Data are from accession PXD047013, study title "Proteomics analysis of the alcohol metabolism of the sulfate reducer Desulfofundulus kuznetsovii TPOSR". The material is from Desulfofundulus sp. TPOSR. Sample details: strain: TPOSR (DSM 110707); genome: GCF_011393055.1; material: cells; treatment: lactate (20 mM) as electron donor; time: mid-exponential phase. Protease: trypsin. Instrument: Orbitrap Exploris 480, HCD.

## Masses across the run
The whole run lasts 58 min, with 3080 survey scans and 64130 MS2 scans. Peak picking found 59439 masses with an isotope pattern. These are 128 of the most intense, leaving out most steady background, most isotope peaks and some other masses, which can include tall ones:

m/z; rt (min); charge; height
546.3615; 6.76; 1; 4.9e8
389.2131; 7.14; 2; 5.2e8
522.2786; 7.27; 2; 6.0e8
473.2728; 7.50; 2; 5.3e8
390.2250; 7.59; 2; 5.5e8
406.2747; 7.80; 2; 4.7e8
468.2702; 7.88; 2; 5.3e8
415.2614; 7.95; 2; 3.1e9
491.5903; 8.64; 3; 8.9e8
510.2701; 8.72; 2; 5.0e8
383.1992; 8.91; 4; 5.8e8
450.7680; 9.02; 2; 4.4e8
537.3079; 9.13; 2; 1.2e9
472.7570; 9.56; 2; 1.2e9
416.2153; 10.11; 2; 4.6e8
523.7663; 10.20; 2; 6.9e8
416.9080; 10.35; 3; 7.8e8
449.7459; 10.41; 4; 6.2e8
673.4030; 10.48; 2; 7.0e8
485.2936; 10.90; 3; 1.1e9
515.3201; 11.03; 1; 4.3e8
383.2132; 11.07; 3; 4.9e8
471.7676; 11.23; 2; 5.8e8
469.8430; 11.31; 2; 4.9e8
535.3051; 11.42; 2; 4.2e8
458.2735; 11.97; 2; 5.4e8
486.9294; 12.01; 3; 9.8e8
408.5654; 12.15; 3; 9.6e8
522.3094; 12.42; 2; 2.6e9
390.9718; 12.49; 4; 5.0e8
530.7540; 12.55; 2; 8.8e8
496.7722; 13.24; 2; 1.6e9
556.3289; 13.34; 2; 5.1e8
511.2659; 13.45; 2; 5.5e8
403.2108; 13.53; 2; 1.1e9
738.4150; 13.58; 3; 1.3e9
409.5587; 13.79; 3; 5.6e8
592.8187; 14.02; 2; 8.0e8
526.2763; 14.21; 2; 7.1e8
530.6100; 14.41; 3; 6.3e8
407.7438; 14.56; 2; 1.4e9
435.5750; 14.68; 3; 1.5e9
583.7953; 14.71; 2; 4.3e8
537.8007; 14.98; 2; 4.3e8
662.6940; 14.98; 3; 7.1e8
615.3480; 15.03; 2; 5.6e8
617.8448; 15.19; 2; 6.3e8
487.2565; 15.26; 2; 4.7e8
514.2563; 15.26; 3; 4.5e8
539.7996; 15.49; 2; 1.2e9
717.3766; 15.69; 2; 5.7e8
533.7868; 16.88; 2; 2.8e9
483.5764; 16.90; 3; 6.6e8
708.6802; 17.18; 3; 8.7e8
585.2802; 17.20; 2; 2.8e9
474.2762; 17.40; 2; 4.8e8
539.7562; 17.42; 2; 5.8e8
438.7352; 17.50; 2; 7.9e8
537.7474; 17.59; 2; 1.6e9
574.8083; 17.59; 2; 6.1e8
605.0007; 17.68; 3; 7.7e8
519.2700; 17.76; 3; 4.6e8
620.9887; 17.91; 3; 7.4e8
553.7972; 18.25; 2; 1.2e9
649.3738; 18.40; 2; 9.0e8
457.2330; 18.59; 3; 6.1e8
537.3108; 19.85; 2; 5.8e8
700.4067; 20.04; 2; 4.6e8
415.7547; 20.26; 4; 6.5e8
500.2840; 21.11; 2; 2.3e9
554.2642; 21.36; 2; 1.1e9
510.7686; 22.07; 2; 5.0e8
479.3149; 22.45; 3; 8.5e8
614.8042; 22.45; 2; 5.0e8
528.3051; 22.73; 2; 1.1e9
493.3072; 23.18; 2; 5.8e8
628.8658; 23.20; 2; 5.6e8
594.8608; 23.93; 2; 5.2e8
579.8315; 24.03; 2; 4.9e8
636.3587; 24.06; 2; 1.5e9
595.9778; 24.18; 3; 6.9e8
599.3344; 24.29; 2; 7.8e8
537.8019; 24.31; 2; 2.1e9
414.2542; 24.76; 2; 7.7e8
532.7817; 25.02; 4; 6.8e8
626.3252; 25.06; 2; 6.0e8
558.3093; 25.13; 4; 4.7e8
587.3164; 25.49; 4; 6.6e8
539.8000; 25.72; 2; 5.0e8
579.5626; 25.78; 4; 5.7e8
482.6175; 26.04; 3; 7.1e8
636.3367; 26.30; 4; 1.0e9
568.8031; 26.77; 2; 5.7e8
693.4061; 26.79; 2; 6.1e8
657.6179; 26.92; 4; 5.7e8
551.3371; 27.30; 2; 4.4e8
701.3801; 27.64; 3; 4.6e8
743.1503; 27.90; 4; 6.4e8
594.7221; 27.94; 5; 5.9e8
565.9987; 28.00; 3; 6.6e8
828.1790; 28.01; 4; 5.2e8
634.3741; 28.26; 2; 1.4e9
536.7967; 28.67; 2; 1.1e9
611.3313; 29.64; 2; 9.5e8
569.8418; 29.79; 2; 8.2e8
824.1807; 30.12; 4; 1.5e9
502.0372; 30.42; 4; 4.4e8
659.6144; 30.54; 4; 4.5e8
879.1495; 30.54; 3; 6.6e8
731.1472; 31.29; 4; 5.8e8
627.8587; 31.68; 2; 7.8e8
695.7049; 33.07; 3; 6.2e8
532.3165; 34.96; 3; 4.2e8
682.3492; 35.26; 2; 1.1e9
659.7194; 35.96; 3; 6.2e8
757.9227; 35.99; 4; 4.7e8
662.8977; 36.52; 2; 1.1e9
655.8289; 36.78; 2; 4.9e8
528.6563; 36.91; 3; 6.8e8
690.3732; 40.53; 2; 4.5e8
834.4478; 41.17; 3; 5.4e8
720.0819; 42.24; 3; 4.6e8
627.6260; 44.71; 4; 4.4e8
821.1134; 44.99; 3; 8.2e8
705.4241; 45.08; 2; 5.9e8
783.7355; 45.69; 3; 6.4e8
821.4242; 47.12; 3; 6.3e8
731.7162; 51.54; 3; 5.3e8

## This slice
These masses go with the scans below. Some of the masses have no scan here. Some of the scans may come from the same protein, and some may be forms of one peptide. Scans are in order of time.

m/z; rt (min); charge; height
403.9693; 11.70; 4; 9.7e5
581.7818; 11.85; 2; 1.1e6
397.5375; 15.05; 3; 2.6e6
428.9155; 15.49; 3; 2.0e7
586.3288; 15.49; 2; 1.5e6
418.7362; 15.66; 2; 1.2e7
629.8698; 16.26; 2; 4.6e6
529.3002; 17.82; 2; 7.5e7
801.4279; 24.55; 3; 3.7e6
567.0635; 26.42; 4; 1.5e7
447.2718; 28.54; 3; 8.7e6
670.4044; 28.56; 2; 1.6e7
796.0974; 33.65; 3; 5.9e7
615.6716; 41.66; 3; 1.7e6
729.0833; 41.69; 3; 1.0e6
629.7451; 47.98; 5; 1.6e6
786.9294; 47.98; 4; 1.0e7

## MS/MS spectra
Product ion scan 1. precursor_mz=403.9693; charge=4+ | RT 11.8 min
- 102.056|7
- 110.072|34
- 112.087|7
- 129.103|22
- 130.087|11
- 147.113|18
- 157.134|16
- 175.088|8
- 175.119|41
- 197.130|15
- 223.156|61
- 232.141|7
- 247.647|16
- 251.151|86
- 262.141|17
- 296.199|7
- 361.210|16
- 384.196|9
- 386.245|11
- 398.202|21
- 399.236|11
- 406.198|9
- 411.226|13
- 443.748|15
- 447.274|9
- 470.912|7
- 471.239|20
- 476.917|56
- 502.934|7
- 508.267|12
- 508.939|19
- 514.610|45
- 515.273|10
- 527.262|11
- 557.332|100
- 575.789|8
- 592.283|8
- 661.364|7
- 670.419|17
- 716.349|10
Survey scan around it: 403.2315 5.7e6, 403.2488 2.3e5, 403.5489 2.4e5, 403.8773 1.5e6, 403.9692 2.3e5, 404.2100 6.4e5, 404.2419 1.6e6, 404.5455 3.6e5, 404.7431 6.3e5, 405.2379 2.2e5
Possible identities: {"AIREQEERLAGQGR": 0.90}
Protein: Phosphoglucosamine mutase (glmM, A0A1M6E4G1, Desulfofundulus thermosubterraneus)
Matched peaks:
| m/z | ion |
|---|---|
| 102.056 | imm E |
| 112.087 | imm R-NH3 |
| 157.134 | a_2+ |
| 175.119 | y_1+ |
| 232.141 | y_2+ |
| 399.236 | internal-IRE |
| 443.748 | y_8++ |
| 476.917 | y_12+++ |
| 508.267 | y_9++ |
| 514.610 | y_13+++ |
Another precursor seems to contribute: HLPVVDK/2 at m/z 404.24, with y_1+ 147.113, b_2+ 251.151, y_2+ 262.141, y_3+ 361.210, b_4+ 447.274, y_5+ 557.332, b_6+ 661.364, y_6+ 670.419

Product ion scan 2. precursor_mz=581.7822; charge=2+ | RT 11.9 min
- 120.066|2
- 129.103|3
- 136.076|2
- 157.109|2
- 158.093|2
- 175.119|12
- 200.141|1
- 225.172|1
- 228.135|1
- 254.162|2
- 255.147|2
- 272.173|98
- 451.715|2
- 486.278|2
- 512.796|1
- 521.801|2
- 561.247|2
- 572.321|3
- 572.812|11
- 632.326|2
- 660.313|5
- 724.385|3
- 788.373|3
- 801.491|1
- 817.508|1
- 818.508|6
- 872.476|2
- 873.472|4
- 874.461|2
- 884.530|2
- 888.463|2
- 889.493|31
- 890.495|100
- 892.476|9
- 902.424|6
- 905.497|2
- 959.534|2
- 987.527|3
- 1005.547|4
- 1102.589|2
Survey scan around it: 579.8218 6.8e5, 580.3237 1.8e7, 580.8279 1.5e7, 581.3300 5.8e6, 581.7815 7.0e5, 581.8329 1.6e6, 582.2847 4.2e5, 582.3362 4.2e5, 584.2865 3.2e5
Possible identities: {"M(ox)REQVQNIE": 0.90}
Protein: TIGR00255 family protein (SAMN02745219_00478, A0A1M6BQM2, Desulfofundulus thermosubterraneus)
Matched peaks:
| m/z | ion |
|---|---|
| 451.715 | b_7++ |
| 561.247 | b_4+ |
| 632.326 | a_5+ |
| 660.313 | b_5+ |
| 788.373 | b_6+ |
| 902.424 | b_7+ |

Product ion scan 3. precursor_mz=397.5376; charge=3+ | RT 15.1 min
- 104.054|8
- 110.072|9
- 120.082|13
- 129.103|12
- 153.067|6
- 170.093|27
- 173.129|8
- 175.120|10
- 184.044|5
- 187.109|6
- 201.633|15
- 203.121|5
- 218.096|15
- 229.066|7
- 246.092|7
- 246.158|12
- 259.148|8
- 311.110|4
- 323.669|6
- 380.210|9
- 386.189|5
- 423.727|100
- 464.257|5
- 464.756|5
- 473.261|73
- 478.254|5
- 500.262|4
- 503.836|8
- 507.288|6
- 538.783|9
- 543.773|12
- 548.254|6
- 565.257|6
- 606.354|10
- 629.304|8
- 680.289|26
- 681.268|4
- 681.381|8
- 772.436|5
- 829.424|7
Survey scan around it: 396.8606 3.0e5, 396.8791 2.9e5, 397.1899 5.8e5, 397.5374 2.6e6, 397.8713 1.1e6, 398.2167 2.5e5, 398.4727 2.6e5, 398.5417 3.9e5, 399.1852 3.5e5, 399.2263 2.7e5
Possible identities: {"NMVSLEDRAR": 0.99}
Protein: TIGR00255 family protein (SAMN02745219_00478, A0A1M6BQM2, Desulfofundulus thermosubterraneus)
Matched peaks:
| m/z | ion |
|---|---|
| 104.054 | imm M |
| 175.120 | y_1+ |
| 187.109 | internal-VS |
| 201.633 | y_3++ |
| 218.096 | a_2+ |
| 229.066 | b_2-NH3+ |
| 246.092 | b_2+ |
| 246.158 | y_2+ |
| 259.148 | y_4++ |
| 323.669 | y_5++ |
| 380.210 | y_6++ |
| 423.727 | y_7++ |
| 464.257 | y_8-H2O++ |
| 464.756 | y_8-H2O++ isotope |
| 473.261 | y_8++ |
| 500.262 | y_4-NH3+ |
| 538.783 | y_9++ |
| 629.304 | y_5-NH3+ |
| 829.424 | y_7-NH3+ |

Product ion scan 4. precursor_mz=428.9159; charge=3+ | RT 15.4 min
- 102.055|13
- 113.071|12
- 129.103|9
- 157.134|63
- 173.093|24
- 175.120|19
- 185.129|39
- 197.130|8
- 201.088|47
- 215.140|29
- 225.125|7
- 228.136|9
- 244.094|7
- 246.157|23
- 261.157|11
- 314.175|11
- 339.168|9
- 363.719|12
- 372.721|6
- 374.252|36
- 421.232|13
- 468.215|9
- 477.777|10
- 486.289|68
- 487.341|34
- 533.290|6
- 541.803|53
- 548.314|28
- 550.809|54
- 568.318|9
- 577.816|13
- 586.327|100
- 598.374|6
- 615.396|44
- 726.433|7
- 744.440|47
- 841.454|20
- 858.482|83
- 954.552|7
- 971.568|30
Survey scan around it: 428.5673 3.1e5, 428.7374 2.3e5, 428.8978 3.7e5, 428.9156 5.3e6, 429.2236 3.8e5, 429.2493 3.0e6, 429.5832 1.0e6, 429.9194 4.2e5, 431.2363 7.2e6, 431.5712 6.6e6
Possible identities: {"IAELNEQIKAR": 0.99}
Protein: TIGR00255 family protein (SAMN02745219_00478, A0A1M6BQM2, Desulfofundulus thermosubterraneus)
Matched peaks:
| m/z | ion |
|---|---|
| 102.055 | imm E |
| 157.134 | a_2+ |
| 173.093 | internal-AE-CO |
| 175.120 | y_1+ |
| 185.129 | b_2+ |
| 201.088 | internal-AE |
| 228.136 | internal-LN |
| 244.094 | internal-NE |
| 246.157 | y_2+ |
| 314.175 | b_3+ |
| 363.719 | y_6-H2O++ |
| 372.721 | y_6++ |
| 374.252 | y_3+ |
| 421.232 | y_7-NH3++ |
| 477.777 | y_8-NH3++ |
| 486.289 | y_8++ |
| 487.341 | y_4+ |
| 541.803 | y_9-H2O++ |
| 550.809 | y_9++ |
| 577.816 | y_10-NH3++ |
| 586.327 | y_10++ |
| 598.374 | y_5-NH3+ |
| 615.396 | y_5+ |
| 726.433 | y_6-H2O+ |
| 744.440 | y_6+ |
| 841.454 | y_7-NH3+ |
| 858.482 | y_7+ |
| 971.568 | y_8+ |

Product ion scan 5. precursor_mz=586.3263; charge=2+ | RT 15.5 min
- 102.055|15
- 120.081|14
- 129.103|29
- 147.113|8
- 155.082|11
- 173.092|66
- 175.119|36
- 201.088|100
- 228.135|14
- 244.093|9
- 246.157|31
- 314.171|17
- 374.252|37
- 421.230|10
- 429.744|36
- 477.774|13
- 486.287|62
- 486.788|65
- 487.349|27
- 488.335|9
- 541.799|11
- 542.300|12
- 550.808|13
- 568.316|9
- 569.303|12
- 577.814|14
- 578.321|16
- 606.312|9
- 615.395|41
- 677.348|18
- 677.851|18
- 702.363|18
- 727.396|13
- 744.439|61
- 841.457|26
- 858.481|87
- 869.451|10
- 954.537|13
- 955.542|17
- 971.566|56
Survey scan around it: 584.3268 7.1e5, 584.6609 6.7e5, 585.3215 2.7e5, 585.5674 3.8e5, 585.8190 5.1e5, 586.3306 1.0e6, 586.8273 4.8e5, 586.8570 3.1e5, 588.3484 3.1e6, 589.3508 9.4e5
Compared with scan 4, this peptide measures about 113.09 Da lighter. The two peak together, so the shorter may have broken off the longer in the ion source. The peaks in common include scan 4's y_2+, y_3+, y_5+, y_6+, y_7+, y_8+, y_8++ and y_9++. Moved by the same mass: scan 4's b_3+ to 201.088 (b_2+ here).
Possible identities: {"AELNEQIKAR": 0.99}
Protein: TIGR00255 family protein (SAMN02745219_00478, A0A1M6BQM2, Desulfofundulus thermosubterraneus)
Matched peaks:
| m/z | ion |
|---|---|
| 102.055 | imm E |
| 173.092 | a_2+ |
| 175.119 | y_1+ |
| 201.088 | b_2+ |
| 228.135 | internal-LN |
| 244.093 | internal-NE |
| 246.157 | y_2+ |
| 314.171 | b_3+ |
| 374.252 | y_3+ |
| 421.230 | y_7-NH3++ |
| 429.744 | y_7++ |
| 477.774 | y_8-NH3++ |
| 486.287 | y_8++ |
| 486.788 | y_8++ isotope |
| 541.799 | y_9-H2O++ |
| 542.300 | y_9-NH3++ |
| 550.808 | y_9++ |
| 577.814 | precursor-NH3++ |
| 615.395 | y_5+ |
| 744.439 | y_6+ |
| 841.457 | y_7-NH3+ |
| 858.481 | y_7+ |
| 954.537 | y_8-NH3+ |
| 971.566 | y_8+ |

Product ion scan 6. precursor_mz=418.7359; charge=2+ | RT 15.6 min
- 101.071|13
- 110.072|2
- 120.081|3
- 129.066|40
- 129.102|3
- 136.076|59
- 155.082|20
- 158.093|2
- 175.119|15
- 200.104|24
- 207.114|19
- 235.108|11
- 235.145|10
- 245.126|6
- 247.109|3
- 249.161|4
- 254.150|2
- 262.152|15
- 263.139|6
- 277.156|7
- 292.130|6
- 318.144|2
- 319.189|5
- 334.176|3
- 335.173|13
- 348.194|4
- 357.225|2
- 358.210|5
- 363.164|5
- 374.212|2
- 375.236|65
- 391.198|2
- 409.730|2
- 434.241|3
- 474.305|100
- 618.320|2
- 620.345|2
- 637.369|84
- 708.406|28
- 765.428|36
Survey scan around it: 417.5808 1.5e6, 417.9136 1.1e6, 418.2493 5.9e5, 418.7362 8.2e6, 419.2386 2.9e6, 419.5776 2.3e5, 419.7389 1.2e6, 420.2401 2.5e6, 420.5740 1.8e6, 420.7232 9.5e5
Possible identities: {"AGAYVLSR": 0.99}
Protein: Phosphoglucosamine mutase (glmM, A0A1M6E4G1, Desulfofundulus thermosubterraneus)
Matched peaks:
| m/z | ion |
|---|---|
| 101.071 | a_2+ |
| 129.066 | b_2+ |
| 136.076 | imm Y |
| 158.093 | y_1-NH3+ |
| 175.119 | y_1+ |
| 200.104 | b_3+ |
| 207.114 | internal-AY-CO |
| 235.108 | internal-AY |
| 235.145 | internal-YV-CO |
| 245.126 | y_2-NH3+ |
| 262.152 | y_2+ |
| 263.139 | internal-YV |
| 292.130 | internal-GAY |
| 319.189 | y_5++ |
| 334.176 | internal-AYV |
| 335.173 | a_4+ |
| 357.225 | y_3-H2O+ |
| 358.210 | y_3-NH3+ |
| 363.164 | b_4+ |
| 374.212 | y_7-H2O++ |
| 375.236 | y_3+ |
| 391.198 | internal-GAYV |
| 409.730 | precursor-H2O++ |
| 474.305 | y_4+ |
| 620.345 | y_5-NH3+ |
| 637.369 | y_5+ |
| 708.406 | y_6+ |
| 765.428 | y_7+ |

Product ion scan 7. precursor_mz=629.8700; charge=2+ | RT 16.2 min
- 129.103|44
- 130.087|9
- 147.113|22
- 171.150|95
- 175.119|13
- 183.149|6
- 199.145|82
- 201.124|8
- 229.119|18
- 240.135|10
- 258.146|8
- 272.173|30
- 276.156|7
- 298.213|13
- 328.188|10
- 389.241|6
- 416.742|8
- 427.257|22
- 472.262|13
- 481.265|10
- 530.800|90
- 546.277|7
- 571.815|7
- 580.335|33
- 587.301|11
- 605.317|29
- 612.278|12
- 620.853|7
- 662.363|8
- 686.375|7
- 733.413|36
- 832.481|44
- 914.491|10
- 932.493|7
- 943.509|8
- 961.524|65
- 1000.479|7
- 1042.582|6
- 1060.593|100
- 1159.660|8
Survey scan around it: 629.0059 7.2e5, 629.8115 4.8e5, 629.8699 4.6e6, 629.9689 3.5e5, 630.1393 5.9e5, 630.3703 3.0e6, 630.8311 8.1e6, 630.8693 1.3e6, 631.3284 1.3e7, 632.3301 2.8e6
Possible identities: {"VVVEVKSELEK": 0.99}
Protein: TIGR00255 family protein (SAMN02745219_00478, A0A1M6BQM2, Desulfofundulus thermosubterraneus)
Matched peaks:
| m/z | ion |
|---|---|
| 129.103 | y_1-H2O+ |
| 130.087 | y_1-NH3+ |
| 147.113 | y_1+ |
| 171.150 | a_2+ |
| 199.145 | b_2+ |
| 201.124 | internal-VE-CO |
| 229.119 | internal-VE |
| 258.146 | y_2-H2O+ |
| 276.156 | y_2+ |
| 298.213 | b_3+ |
| 328.188 | internal-VVE |
| 389.241 | y_3+ |
| 416.742 | y_7++ |
| 427.257 | b_4+ |
| 472.262 | y_8-H2O++ |
| 481.265 | y_8++ |
| 530.800 | y_9++ |
| 571.815 | y_10-NH3++ |
| 580.335 | y_10++ |
| 587.301 | y_5-H2O+ |
| 605.317 | y_5+ |
| 733.413 | y_6+ |
| 832.481 | y_7+ |
| 943.509 | y_8-H2O+ |
| 961.524 | y_8+ |
| 1042.582 | y_9-H2O+ |
| 1060.593 | y_9+ |
| 1159.660 | y_10+ |

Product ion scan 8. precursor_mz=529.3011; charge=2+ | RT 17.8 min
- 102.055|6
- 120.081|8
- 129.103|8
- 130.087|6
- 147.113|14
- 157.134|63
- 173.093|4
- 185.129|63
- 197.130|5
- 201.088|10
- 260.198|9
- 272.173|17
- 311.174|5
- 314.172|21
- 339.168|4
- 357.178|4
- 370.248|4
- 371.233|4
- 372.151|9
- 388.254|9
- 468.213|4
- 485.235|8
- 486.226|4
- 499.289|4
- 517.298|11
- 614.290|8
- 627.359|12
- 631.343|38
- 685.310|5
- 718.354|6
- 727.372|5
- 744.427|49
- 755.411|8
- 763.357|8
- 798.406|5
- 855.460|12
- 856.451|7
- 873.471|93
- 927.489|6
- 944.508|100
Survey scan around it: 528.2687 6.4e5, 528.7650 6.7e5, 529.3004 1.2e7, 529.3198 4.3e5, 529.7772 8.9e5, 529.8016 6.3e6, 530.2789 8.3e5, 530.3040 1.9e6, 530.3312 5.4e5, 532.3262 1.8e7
Against scan 4, the neutral mass is about 227.14 Da lighter. The peaks in common include that scan's b_2+ and b_3+. Shifted by that mass: that scan's y_3+ to 147.113 (y_1+ here), y_4+ to 260.198 (y_2+ here), y_5+ to 388.254 (y_3+ here), y_6+ to 517.298 (y_4+ here), y_7+ to 631.343 (y_5+ here).
Possible identities: {"IAELNEQIK": 0.99}
Protein: TIGR00255 family protein (SAMN02745219_00478, A0A1M6BQM2, Desulfofundulus thermosubterraneus)
Matched peaks:
| m/z | ion |
|---|---|
| 102.055 | imm E |
| 129.103 | y_1-H2O+ |
| 130.087 | y_1-NH3+ |
| 147.113 | y_1+ |
| 157.134 | a_2+ |
| 173.093 | internal-AE-CO |
| 185.129 | b_2+ |
| 201.088 | internal-AE |
| 260.198 | y_2+ |
| 314.172 | b_3+ |
| 339.168 | internal-ELN-H2O |
| 357.178 | internal-ELN |
| 370.248 | y_3-H2O+ |
| 371.233 | y_3-NH3+ |
| 372.151 | internal-NEQ |
| 388.254 | y_3+ |
| 485.235 | internal-LNEQ |
| 499.289 | y_4-H2O+ |
| 517.298 | y_4+ |
| 631.343 | y_5+ |
| 744.427 | y_6+ |
| 798.406 | b_7+ |
| 855.460 | y_7-H2O+ |
| 856.451 | y_7-NH3+ |
| 873.471 | y_7+ |
| 927.489 | y_8-NH3+ |
| 944.508 | y_8+ |

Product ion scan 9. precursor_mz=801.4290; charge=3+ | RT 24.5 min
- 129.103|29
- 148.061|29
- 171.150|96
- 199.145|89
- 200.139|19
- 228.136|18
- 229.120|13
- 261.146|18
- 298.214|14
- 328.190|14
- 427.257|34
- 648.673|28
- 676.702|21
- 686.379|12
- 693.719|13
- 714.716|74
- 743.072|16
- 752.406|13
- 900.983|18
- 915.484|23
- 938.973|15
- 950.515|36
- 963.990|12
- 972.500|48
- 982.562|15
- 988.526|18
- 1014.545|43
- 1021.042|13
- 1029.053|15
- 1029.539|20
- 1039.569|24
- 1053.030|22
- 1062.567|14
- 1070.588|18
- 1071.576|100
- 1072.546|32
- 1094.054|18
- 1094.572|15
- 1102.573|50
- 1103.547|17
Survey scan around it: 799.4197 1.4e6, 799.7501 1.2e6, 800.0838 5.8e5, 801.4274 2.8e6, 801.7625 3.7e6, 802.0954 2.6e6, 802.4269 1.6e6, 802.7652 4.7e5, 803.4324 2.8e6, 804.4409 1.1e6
Relative to scan 7, the neutral mass is about 1143.54 Da heavier. The peaks in common include scan 7's b_2+, b_3+ and b_4+. Shifted by that mass, divided by the ion's charge: that scan's y_7++ to 988.526 (y_16++ here), y_8++ to 1053.030 (y_17++ here), y_9++ to 1102.573 (y_18++ here).
Possible identities: {"VVVEVKSELEKM(ox)REQVQNIE": 0.90}
Protein: TIGR00255 family protein (SAMN02745219_00478, A0A1M6BQM2, Desulfofundulus thermosubterraneus)
Matched peaks:
| m/z | ion |
|---|---|
| 148.061 | y_1+ |
| 171.150 | a_2+ |
| 199.145 | b_2+ |
| 200.139 | internal-QV-CO |
| 228.136 | internal-QV |
| 229.120 | internal-VE |
| 261.146 | y_2+ |
| 298.214 | b_3+ |
| 328.190 | internal-VVE |
| 427.257 | b_4+ |
| 900.983 | b_15++ |
| 938.973 | y_15++ |
| 950.515 | b_16++ |
| 988.526 | y_16++ |
| 1014.545 | b_17++ |
| 1053.030 | y_17++ |
| 1062.567 | b_18-H2O++ |
| 1071.576 | b_18++ |
| 1094.054 | y_18-NH3++ |
| 1102.573 | y_18++ |

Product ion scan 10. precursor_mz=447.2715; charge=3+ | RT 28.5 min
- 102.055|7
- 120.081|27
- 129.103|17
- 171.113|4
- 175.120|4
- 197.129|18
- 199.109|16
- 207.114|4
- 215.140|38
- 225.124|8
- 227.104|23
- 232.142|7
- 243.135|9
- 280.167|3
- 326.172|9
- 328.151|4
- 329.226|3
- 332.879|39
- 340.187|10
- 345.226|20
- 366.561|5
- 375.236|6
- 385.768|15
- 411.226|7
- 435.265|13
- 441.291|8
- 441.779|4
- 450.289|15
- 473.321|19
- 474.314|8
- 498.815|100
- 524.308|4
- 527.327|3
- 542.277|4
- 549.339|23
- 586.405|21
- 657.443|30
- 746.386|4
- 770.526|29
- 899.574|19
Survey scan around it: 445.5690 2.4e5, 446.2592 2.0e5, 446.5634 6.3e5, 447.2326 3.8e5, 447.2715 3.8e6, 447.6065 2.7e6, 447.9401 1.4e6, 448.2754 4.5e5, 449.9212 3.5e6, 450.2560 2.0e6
Possible identities: {"ELTPELALKLGR": 0.99}
Protein: Phosphoglucosamine mutase (glmM, A0A1M6E4G1, Desulfofundulus thermosubterraneus)
Matched peaks:
| m/z | ion |
|---|---|
| 102.055 | a_1+ |
| 171.113 | internal-LG |
| 175.120 | y_1+ |
| 199.109 | internal-TP |
| 215.140 | a_2+ |
| 225.124 | b_2-H2O+ |
| 227.104 | internal-PE |
| 232.142 | y_2+ |
| 243.135 | b_2+ |
| 326.172 | b_3-H2O+ |
| 328.151 | internal-TPE |
| 329.226 | y_6++ |
| 332.879 | y_9+++ |
| 340.187 | internal-PEL |
| 345.226 | y_3+ |
| 366.561 | y_10+++ |
| 385.768 | y_7++ |
| 411.226 | internal-PELA |
| 441.779 | y_8-NH3++ |
| 450.289 | y_8++ |
| 473.321 | y_4+ |
| 498.815 | y_9++ |
| 524.308 | internal-PELAL |
| 549.339 | y_10++ |
| 586.405 | y_5+ |
| 657.443 | y_6+ |
| 770.526 | y_7+ |
| 899.574 | y_8+ |

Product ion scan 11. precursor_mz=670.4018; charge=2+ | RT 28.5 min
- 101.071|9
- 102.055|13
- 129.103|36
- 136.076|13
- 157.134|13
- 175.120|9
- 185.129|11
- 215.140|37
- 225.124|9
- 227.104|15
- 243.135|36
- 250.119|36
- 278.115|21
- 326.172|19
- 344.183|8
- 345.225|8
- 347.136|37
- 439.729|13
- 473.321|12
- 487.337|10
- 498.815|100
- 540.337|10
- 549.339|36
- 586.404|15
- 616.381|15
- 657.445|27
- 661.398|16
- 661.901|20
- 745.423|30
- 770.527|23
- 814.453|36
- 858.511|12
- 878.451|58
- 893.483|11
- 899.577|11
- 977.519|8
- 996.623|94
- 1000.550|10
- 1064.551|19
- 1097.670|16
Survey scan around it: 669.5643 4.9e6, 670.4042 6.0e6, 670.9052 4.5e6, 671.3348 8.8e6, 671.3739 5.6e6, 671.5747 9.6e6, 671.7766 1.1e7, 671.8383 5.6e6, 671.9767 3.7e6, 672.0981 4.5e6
The same neutral mass as scan 10, in a different charge state and at about the same time. The peaks in common include scan 10's y_3+, y_4+, y_5+, y_6+, y_7+, y_8+, y_9++ and y_10++.
Possible identities: {"ELTPELALKLGR": 0.99}
Protein: Phosphoglucosamine mutase (glmM, A0A1M6E4G1, Desulfofundulus thermosubterraneus)
Matched peaks:
| m/z | ion |
|---|---|
| 102.055 | a_1+ |
| 157.134 | internal-LA-CO |
| 175.120 | y_1+ |
| 185.129 | internal-LA |
| 215.140 | a_2+ |
| 225.124 | b_2-H2O+ |
| 227.104 | internal-PE |
| 243.135 | b_2+ |
| 326.172 | b_3-H2O+ |
| 344.183 | b_3+ |
| 345.225 | y_3+ |
| 473.321 | y_4+ |
| 498.815 | y_9++ |
| 540.337 | y_10-H2O++ |
| 549.339 | y_10++ |
| 586.404 | y_5+ |
| 657.445 | y_6+ |
| 661.398 | precursor-H2O++ |
| 661.901 | precursor-H2O++ isotope |
| 770.527 | y_7+ |
| 899.577 | y_8+ |
| 996.623 | y_9+ |
| 1097.670 | y_10+ |

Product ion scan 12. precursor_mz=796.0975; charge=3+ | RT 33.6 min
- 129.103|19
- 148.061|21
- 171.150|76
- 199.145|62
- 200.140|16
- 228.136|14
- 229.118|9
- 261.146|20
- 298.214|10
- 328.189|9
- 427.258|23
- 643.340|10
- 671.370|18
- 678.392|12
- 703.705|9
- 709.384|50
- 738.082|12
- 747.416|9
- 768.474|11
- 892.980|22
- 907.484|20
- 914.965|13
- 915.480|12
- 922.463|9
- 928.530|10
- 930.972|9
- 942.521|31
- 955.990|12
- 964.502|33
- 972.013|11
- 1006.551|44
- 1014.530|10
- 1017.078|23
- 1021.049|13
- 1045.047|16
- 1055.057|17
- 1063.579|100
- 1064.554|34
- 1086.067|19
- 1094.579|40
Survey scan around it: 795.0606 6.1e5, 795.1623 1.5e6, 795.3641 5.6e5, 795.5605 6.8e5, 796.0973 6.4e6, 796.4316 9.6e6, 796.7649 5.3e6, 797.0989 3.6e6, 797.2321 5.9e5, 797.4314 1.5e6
Compared with scan 9, the neutral mass is about 15.99 Da lighter. Shared peaks include that scan's b_2+, b_3+, b_4+, y_1+ and y_2+. Shifted by that mass, divided by the ion's charge: that scan's b_15++ to 892.980, b_16++ to 942.521, b_17++ to 1006.551, b_18++ to 1063.579, y_15++ to 930.972.
Possible identities: {"VVVEVKSELEKMREQVQNIE": 0.90}
Protein: TIGR00255 family protein (SAMN02745219_00478, A0A1M6BQM2, Desulfofundulus thermosubterraneus)
Matched peaks:
| m/z | ion |
|---|---|
| 148.061 | y_1+ |
| 171.150 | a_2+ |
| 199.145 | b_2+ |
| 200.140 | internal-QV-CO |
| 228.136 | internal-QV |
| 229.118 | internal-VE |
| 261.146 | y_2+ |
| 298.214 | b_3+ |
| 328.189 | internal-VVE |
| 427.258 | b_4+ |
| 892.980 | b_15++ |
| 922.463 | y_15-NH3++ |
| 930.972 | y_15++ |
| 942.521 | b_16++ |
| 972.013 | y_16-NH3++ |
| 1006.551 | b_17++ |
| 1045.047 | y_17++ |
| 1055.057 | b_18-NH3++ |
| 1063.579 | b_18++ |
| 1086.067 | y_18-NH3++ |
| 1094.579 | y_18++ |

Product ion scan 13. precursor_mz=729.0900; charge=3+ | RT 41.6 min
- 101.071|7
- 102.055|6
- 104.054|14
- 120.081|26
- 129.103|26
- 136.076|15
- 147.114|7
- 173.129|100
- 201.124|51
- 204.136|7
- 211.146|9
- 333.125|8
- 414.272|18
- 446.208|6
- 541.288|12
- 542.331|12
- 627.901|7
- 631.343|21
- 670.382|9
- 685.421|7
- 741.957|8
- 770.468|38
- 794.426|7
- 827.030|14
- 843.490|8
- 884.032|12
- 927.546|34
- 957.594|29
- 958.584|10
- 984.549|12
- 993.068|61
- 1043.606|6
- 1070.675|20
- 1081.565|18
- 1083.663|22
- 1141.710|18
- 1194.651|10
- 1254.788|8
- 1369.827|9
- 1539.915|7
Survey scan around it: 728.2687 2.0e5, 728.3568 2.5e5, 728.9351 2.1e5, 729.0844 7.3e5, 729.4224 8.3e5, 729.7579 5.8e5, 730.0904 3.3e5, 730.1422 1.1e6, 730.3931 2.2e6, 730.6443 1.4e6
Possible identities: {"TVMSNLGLDLALGQSGIRVLK": 0.99}
Protein: Phosphoglucosamine mutase (glmM, A0A1M6E4G1, Desulfofundulus thermosubterraneus)
Matched peaks:
| m/z | ion |
|---|---|
| 101.071 | imm Q |
| 104.054 | imm M |
| 129.103 | y_1-H2O+ |
| 147.114 | y_1+ |
| 173.129 | a_2+ |
| 201.124 | b_2+ |
| 333.125 | internal-MSN |
| 446.208 | internal-MSNL |
| 627.901 | y_12++ |
| 685.421 | y_13++ |
| 741.957 | y_14++ |
| 770.468 | y_15++ |
| 884.032 | y_17++ |
| 927.546 | y_18++ |
| 957.594 | y_9+ |
| 984.549 | y_19-NH3++ |
| 993.068 | y_19++ |
| 1070.675 | y_10+ |
| 1141.710 | y_11+ |
| 1254.788 | y_12+ |
| 1369.827 | y_13+ |
| 1539.915 | y_15+ |

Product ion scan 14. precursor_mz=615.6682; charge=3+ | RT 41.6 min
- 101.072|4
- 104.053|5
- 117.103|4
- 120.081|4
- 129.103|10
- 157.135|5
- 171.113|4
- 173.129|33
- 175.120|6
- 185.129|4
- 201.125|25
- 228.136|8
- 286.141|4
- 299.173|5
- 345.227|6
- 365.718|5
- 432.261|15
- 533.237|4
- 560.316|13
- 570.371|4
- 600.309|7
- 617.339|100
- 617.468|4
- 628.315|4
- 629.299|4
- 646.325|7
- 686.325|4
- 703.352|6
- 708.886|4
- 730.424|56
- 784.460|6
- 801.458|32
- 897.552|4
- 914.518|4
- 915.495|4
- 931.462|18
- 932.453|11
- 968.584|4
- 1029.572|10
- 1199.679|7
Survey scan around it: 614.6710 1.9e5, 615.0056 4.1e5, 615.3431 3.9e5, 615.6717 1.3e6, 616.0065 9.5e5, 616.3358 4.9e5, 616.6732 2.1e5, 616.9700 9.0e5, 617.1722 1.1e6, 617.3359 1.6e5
Against scan 13, this peptide measures about 340.27 Da lighter. Recurring here: scan 13's b_2+. Moved by the same mass: that scan's y_9+ to 617.339 (y_6+ here), y_10+ to 730.424 (y_7+ here), y_11+ to 801.458 (y_8+ here), y_13+ to 1029.572 (y_10+ here).
Possible identities: {"TVMSNLGLDLALGQSGIR": 0.99}
Protein: Phosphoglucosamine mutase (glmM, A0A1M6E4G1, Desulfofundulus thermosubterraneus)
Matched peaks:
| m/z | ion |
|---|---|
| 101.072 | imm Q |
| 104.053 | imm M |
| 157.135 | internal-LA-CO |
| 171.113 | internal-LG |
| 173.129 | a_2+ |
| 175.120 | y_1+ |
| 185.129 | internal-LA |
| 201.125 | b_2+ |
| 228.136 | internal-NL |
| 286.141 | internal-GLD |
| 299.173 | internal-LGQ |
| 345.227 | y_3+ |
| 365.718 | y_7++ |
| 432.261 | y_4+ |
| 533.237 | b_5+ |
| 560.316 | y_5+ |
| 600.309 | y_6-NH3+ |
| 617.339 | y_6+ |
| 628.315 | b_6-H2O+ |
| 629.299 | b_6-NH3+ |
| 646.325 | b_6+ |
| 686.325 | b_7-NH3+ |
| 703.352 | b_7+ |
| 730.424 | y_7+ |
| 801.458 | y_8+ |
| 931.462 | b_9+ |
| 1029.572 | y_10+ |
| 1199.679 | y_12+ |

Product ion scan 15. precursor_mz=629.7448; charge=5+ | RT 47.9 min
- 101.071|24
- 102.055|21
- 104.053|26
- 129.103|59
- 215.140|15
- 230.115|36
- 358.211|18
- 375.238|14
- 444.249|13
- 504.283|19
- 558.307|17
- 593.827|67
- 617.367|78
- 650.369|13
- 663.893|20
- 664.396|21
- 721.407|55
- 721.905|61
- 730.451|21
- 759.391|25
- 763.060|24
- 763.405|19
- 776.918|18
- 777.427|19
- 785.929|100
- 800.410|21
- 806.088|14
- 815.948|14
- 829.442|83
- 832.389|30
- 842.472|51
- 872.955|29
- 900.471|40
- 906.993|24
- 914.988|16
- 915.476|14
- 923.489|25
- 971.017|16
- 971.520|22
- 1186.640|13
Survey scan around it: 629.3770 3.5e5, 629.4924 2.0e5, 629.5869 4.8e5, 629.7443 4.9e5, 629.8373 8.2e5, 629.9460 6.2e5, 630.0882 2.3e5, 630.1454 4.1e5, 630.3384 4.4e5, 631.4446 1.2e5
Possible identities: {"KLDFLIQEMNREINTIASKAPDLEISR": 0.99}
Protein: TIGR00255 family protein (SAMN02745219_00478, A0A1M6BQM2, Desulfofundulus thermosubterraneus)
Matched peaks:
| m/z | ion |
|---|---|
| 101.071 | imm Q |
| 102.055 | imm E |
| 104.053 | imm M |
| 215.140 | internal-TI |
| 358.211 | y_3-NH3+ |
| 375.238 | y_3+ |
| 504.283 | b_4+ |
| 558.307 | y_10++ |
| 593.827 | y_11++ |
| 617.367 | b_5+ |
| 650.369 | y_12++ |
| 730.451 | b_6+ |
| 759.391 | b_12++ |
| 763.060 | y_20+++ |
| 815.948 | b_13++ |
| 829.442 | y_7+ |
| 872.955 | b_14++ |
| 900.471 | y_8+ |
| 923.489 | b_15++ |
| 971.017 | b_16-H2O++ |
| 971.520 | b_16-NH3++ |
| 1186.640 | y_11+ |

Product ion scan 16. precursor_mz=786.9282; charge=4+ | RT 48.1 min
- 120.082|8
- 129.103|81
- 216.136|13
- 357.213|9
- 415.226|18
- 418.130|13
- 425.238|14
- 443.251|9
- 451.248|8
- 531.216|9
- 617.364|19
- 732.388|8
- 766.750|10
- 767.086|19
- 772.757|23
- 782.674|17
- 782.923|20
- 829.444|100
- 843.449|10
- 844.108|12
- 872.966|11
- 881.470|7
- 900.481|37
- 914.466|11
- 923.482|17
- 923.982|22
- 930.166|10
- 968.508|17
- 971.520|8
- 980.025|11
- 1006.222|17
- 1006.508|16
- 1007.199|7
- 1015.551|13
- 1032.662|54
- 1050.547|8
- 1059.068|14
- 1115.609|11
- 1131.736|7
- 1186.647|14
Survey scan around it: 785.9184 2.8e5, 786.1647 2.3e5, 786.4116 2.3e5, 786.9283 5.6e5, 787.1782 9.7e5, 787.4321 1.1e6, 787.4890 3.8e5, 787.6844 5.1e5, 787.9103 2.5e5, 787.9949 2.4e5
Same neutral mass as scan 15, in a different charge state and at about the same time. Shared peaks include that scan's b_5+, b_14++, b_15++, y_7+, y_8+ and y_11+.
Possible identities: {"KLDFLIQEMNREINTIASKAPDLEISR": 0.90}
Protein: TIGR00255 family protein (SAMN02745219_00478, A0A1M6BQM2, Desulfofundulus thermosubterraneus)
Matched peaks:
| m/z | ion |
|---|---|
| 120.082 | imm F |
| 216.136 | internal-SK |
| 357.213 | b_3+ |
| 415.226 | y_7++ |
| 443.251 | internal-LEIS |
| 617.364 | b_5+ |
| 732.388 | y_6+ |
| 772.757 | b_20+++ |
| 782.674 | precursor-NH3++++ |
| 782.923 | precursor-NH3++++ isotope |
| 829.444 | y_7+ |
| 843.449 | b_22+++ |
| 872.966 | b_14++ |
| 900.481 | y_8+ |
| 914.466 | b_15-H2O++ |
| 923.482 | b_15++ |
| 923.982 | b_15++ isotope |
| 930.166 | y_24+++ |
| 968.508 | y_25+++ |
| 971.520 | b_16-NH3++ |
| 980.025 | b_16++ |
| 1015.551 | b_17++ |
| 1050.547 | b_18-NH3++ |
| 1059.068 | b_18++ |
| 1115.609 | y_10+ |
| 1186.647 | y_11+ |

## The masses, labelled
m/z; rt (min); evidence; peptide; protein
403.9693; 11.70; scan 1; AIREQEERLAGQGR; glmM
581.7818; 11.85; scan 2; M(ox)REQVQNIE; TIGR00255 family protein (A0A1M6BQM2)
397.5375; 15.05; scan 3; NMVSLEDRAR; TIGR00255 family protein (A0A1M6BQM2)
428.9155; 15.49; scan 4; IAELNEQIKAR; TIGR00255 family protein (A0A1M6BQM2)
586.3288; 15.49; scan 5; AELNEQIKAR; TIGR00255 family protein (A0A1M6BQM2)
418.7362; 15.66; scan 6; AGAYVLSR; glmM
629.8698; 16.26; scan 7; VVVEVKSELEK; TIGR00255 family protein (A0A1M6BQM2)
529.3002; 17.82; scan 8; IAELNEQIK; TIGR00255 family protein (A0A1M6BQM2)
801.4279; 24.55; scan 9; VVVEVKSELEKM(ox)REQVQNIE; TIGR00255 family protein (A0A1M6BQM2)
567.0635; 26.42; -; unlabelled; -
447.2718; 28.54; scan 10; ELTPELALKLGR; glmM
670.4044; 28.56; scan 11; ELTPELALKLGR; glmM
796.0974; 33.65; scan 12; VVVEVKSELEKMREQVQNIE; TIGR00255 family protein (A0A1M6BQM2)
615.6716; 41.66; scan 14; TVMSNLGLDLALGQSGIR; glmM
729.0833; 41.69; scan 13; TVMSNLGLDLALGQSGIRVLK; glmM
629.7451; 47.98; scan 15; KLDFLIQEMNREINTIASKAPDLEISR; TIGR00255 family protein (A0A1M6BQM2)
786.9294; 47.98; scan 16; KLDFLIQEMNREINTIASKAPDLEISR; TIGR00255 family protein (A0A1M6BQM2)

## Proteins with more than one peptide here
- Scans 1, 6, 10, 11, 13 and 14: 5 peptides of Phosphoglucosamine mutase (glmM, A0A1M6E4G1, Desulfofundulus thermosubterraneus). These scans cover residues 25-44, 290-310 and 400-413 of its 453 residues.
- Scans 2, 3, 4, 5, 7, 8, 9, 12, 15 and 16: 8 peptides of TIGR00255 family protein (SAMN02745219_00478, A0A1M6BQM2, Desulfofundulus thermosubterraneus). These scans cover residues 41-50, 166-176 and 246-292 of its 292 residues.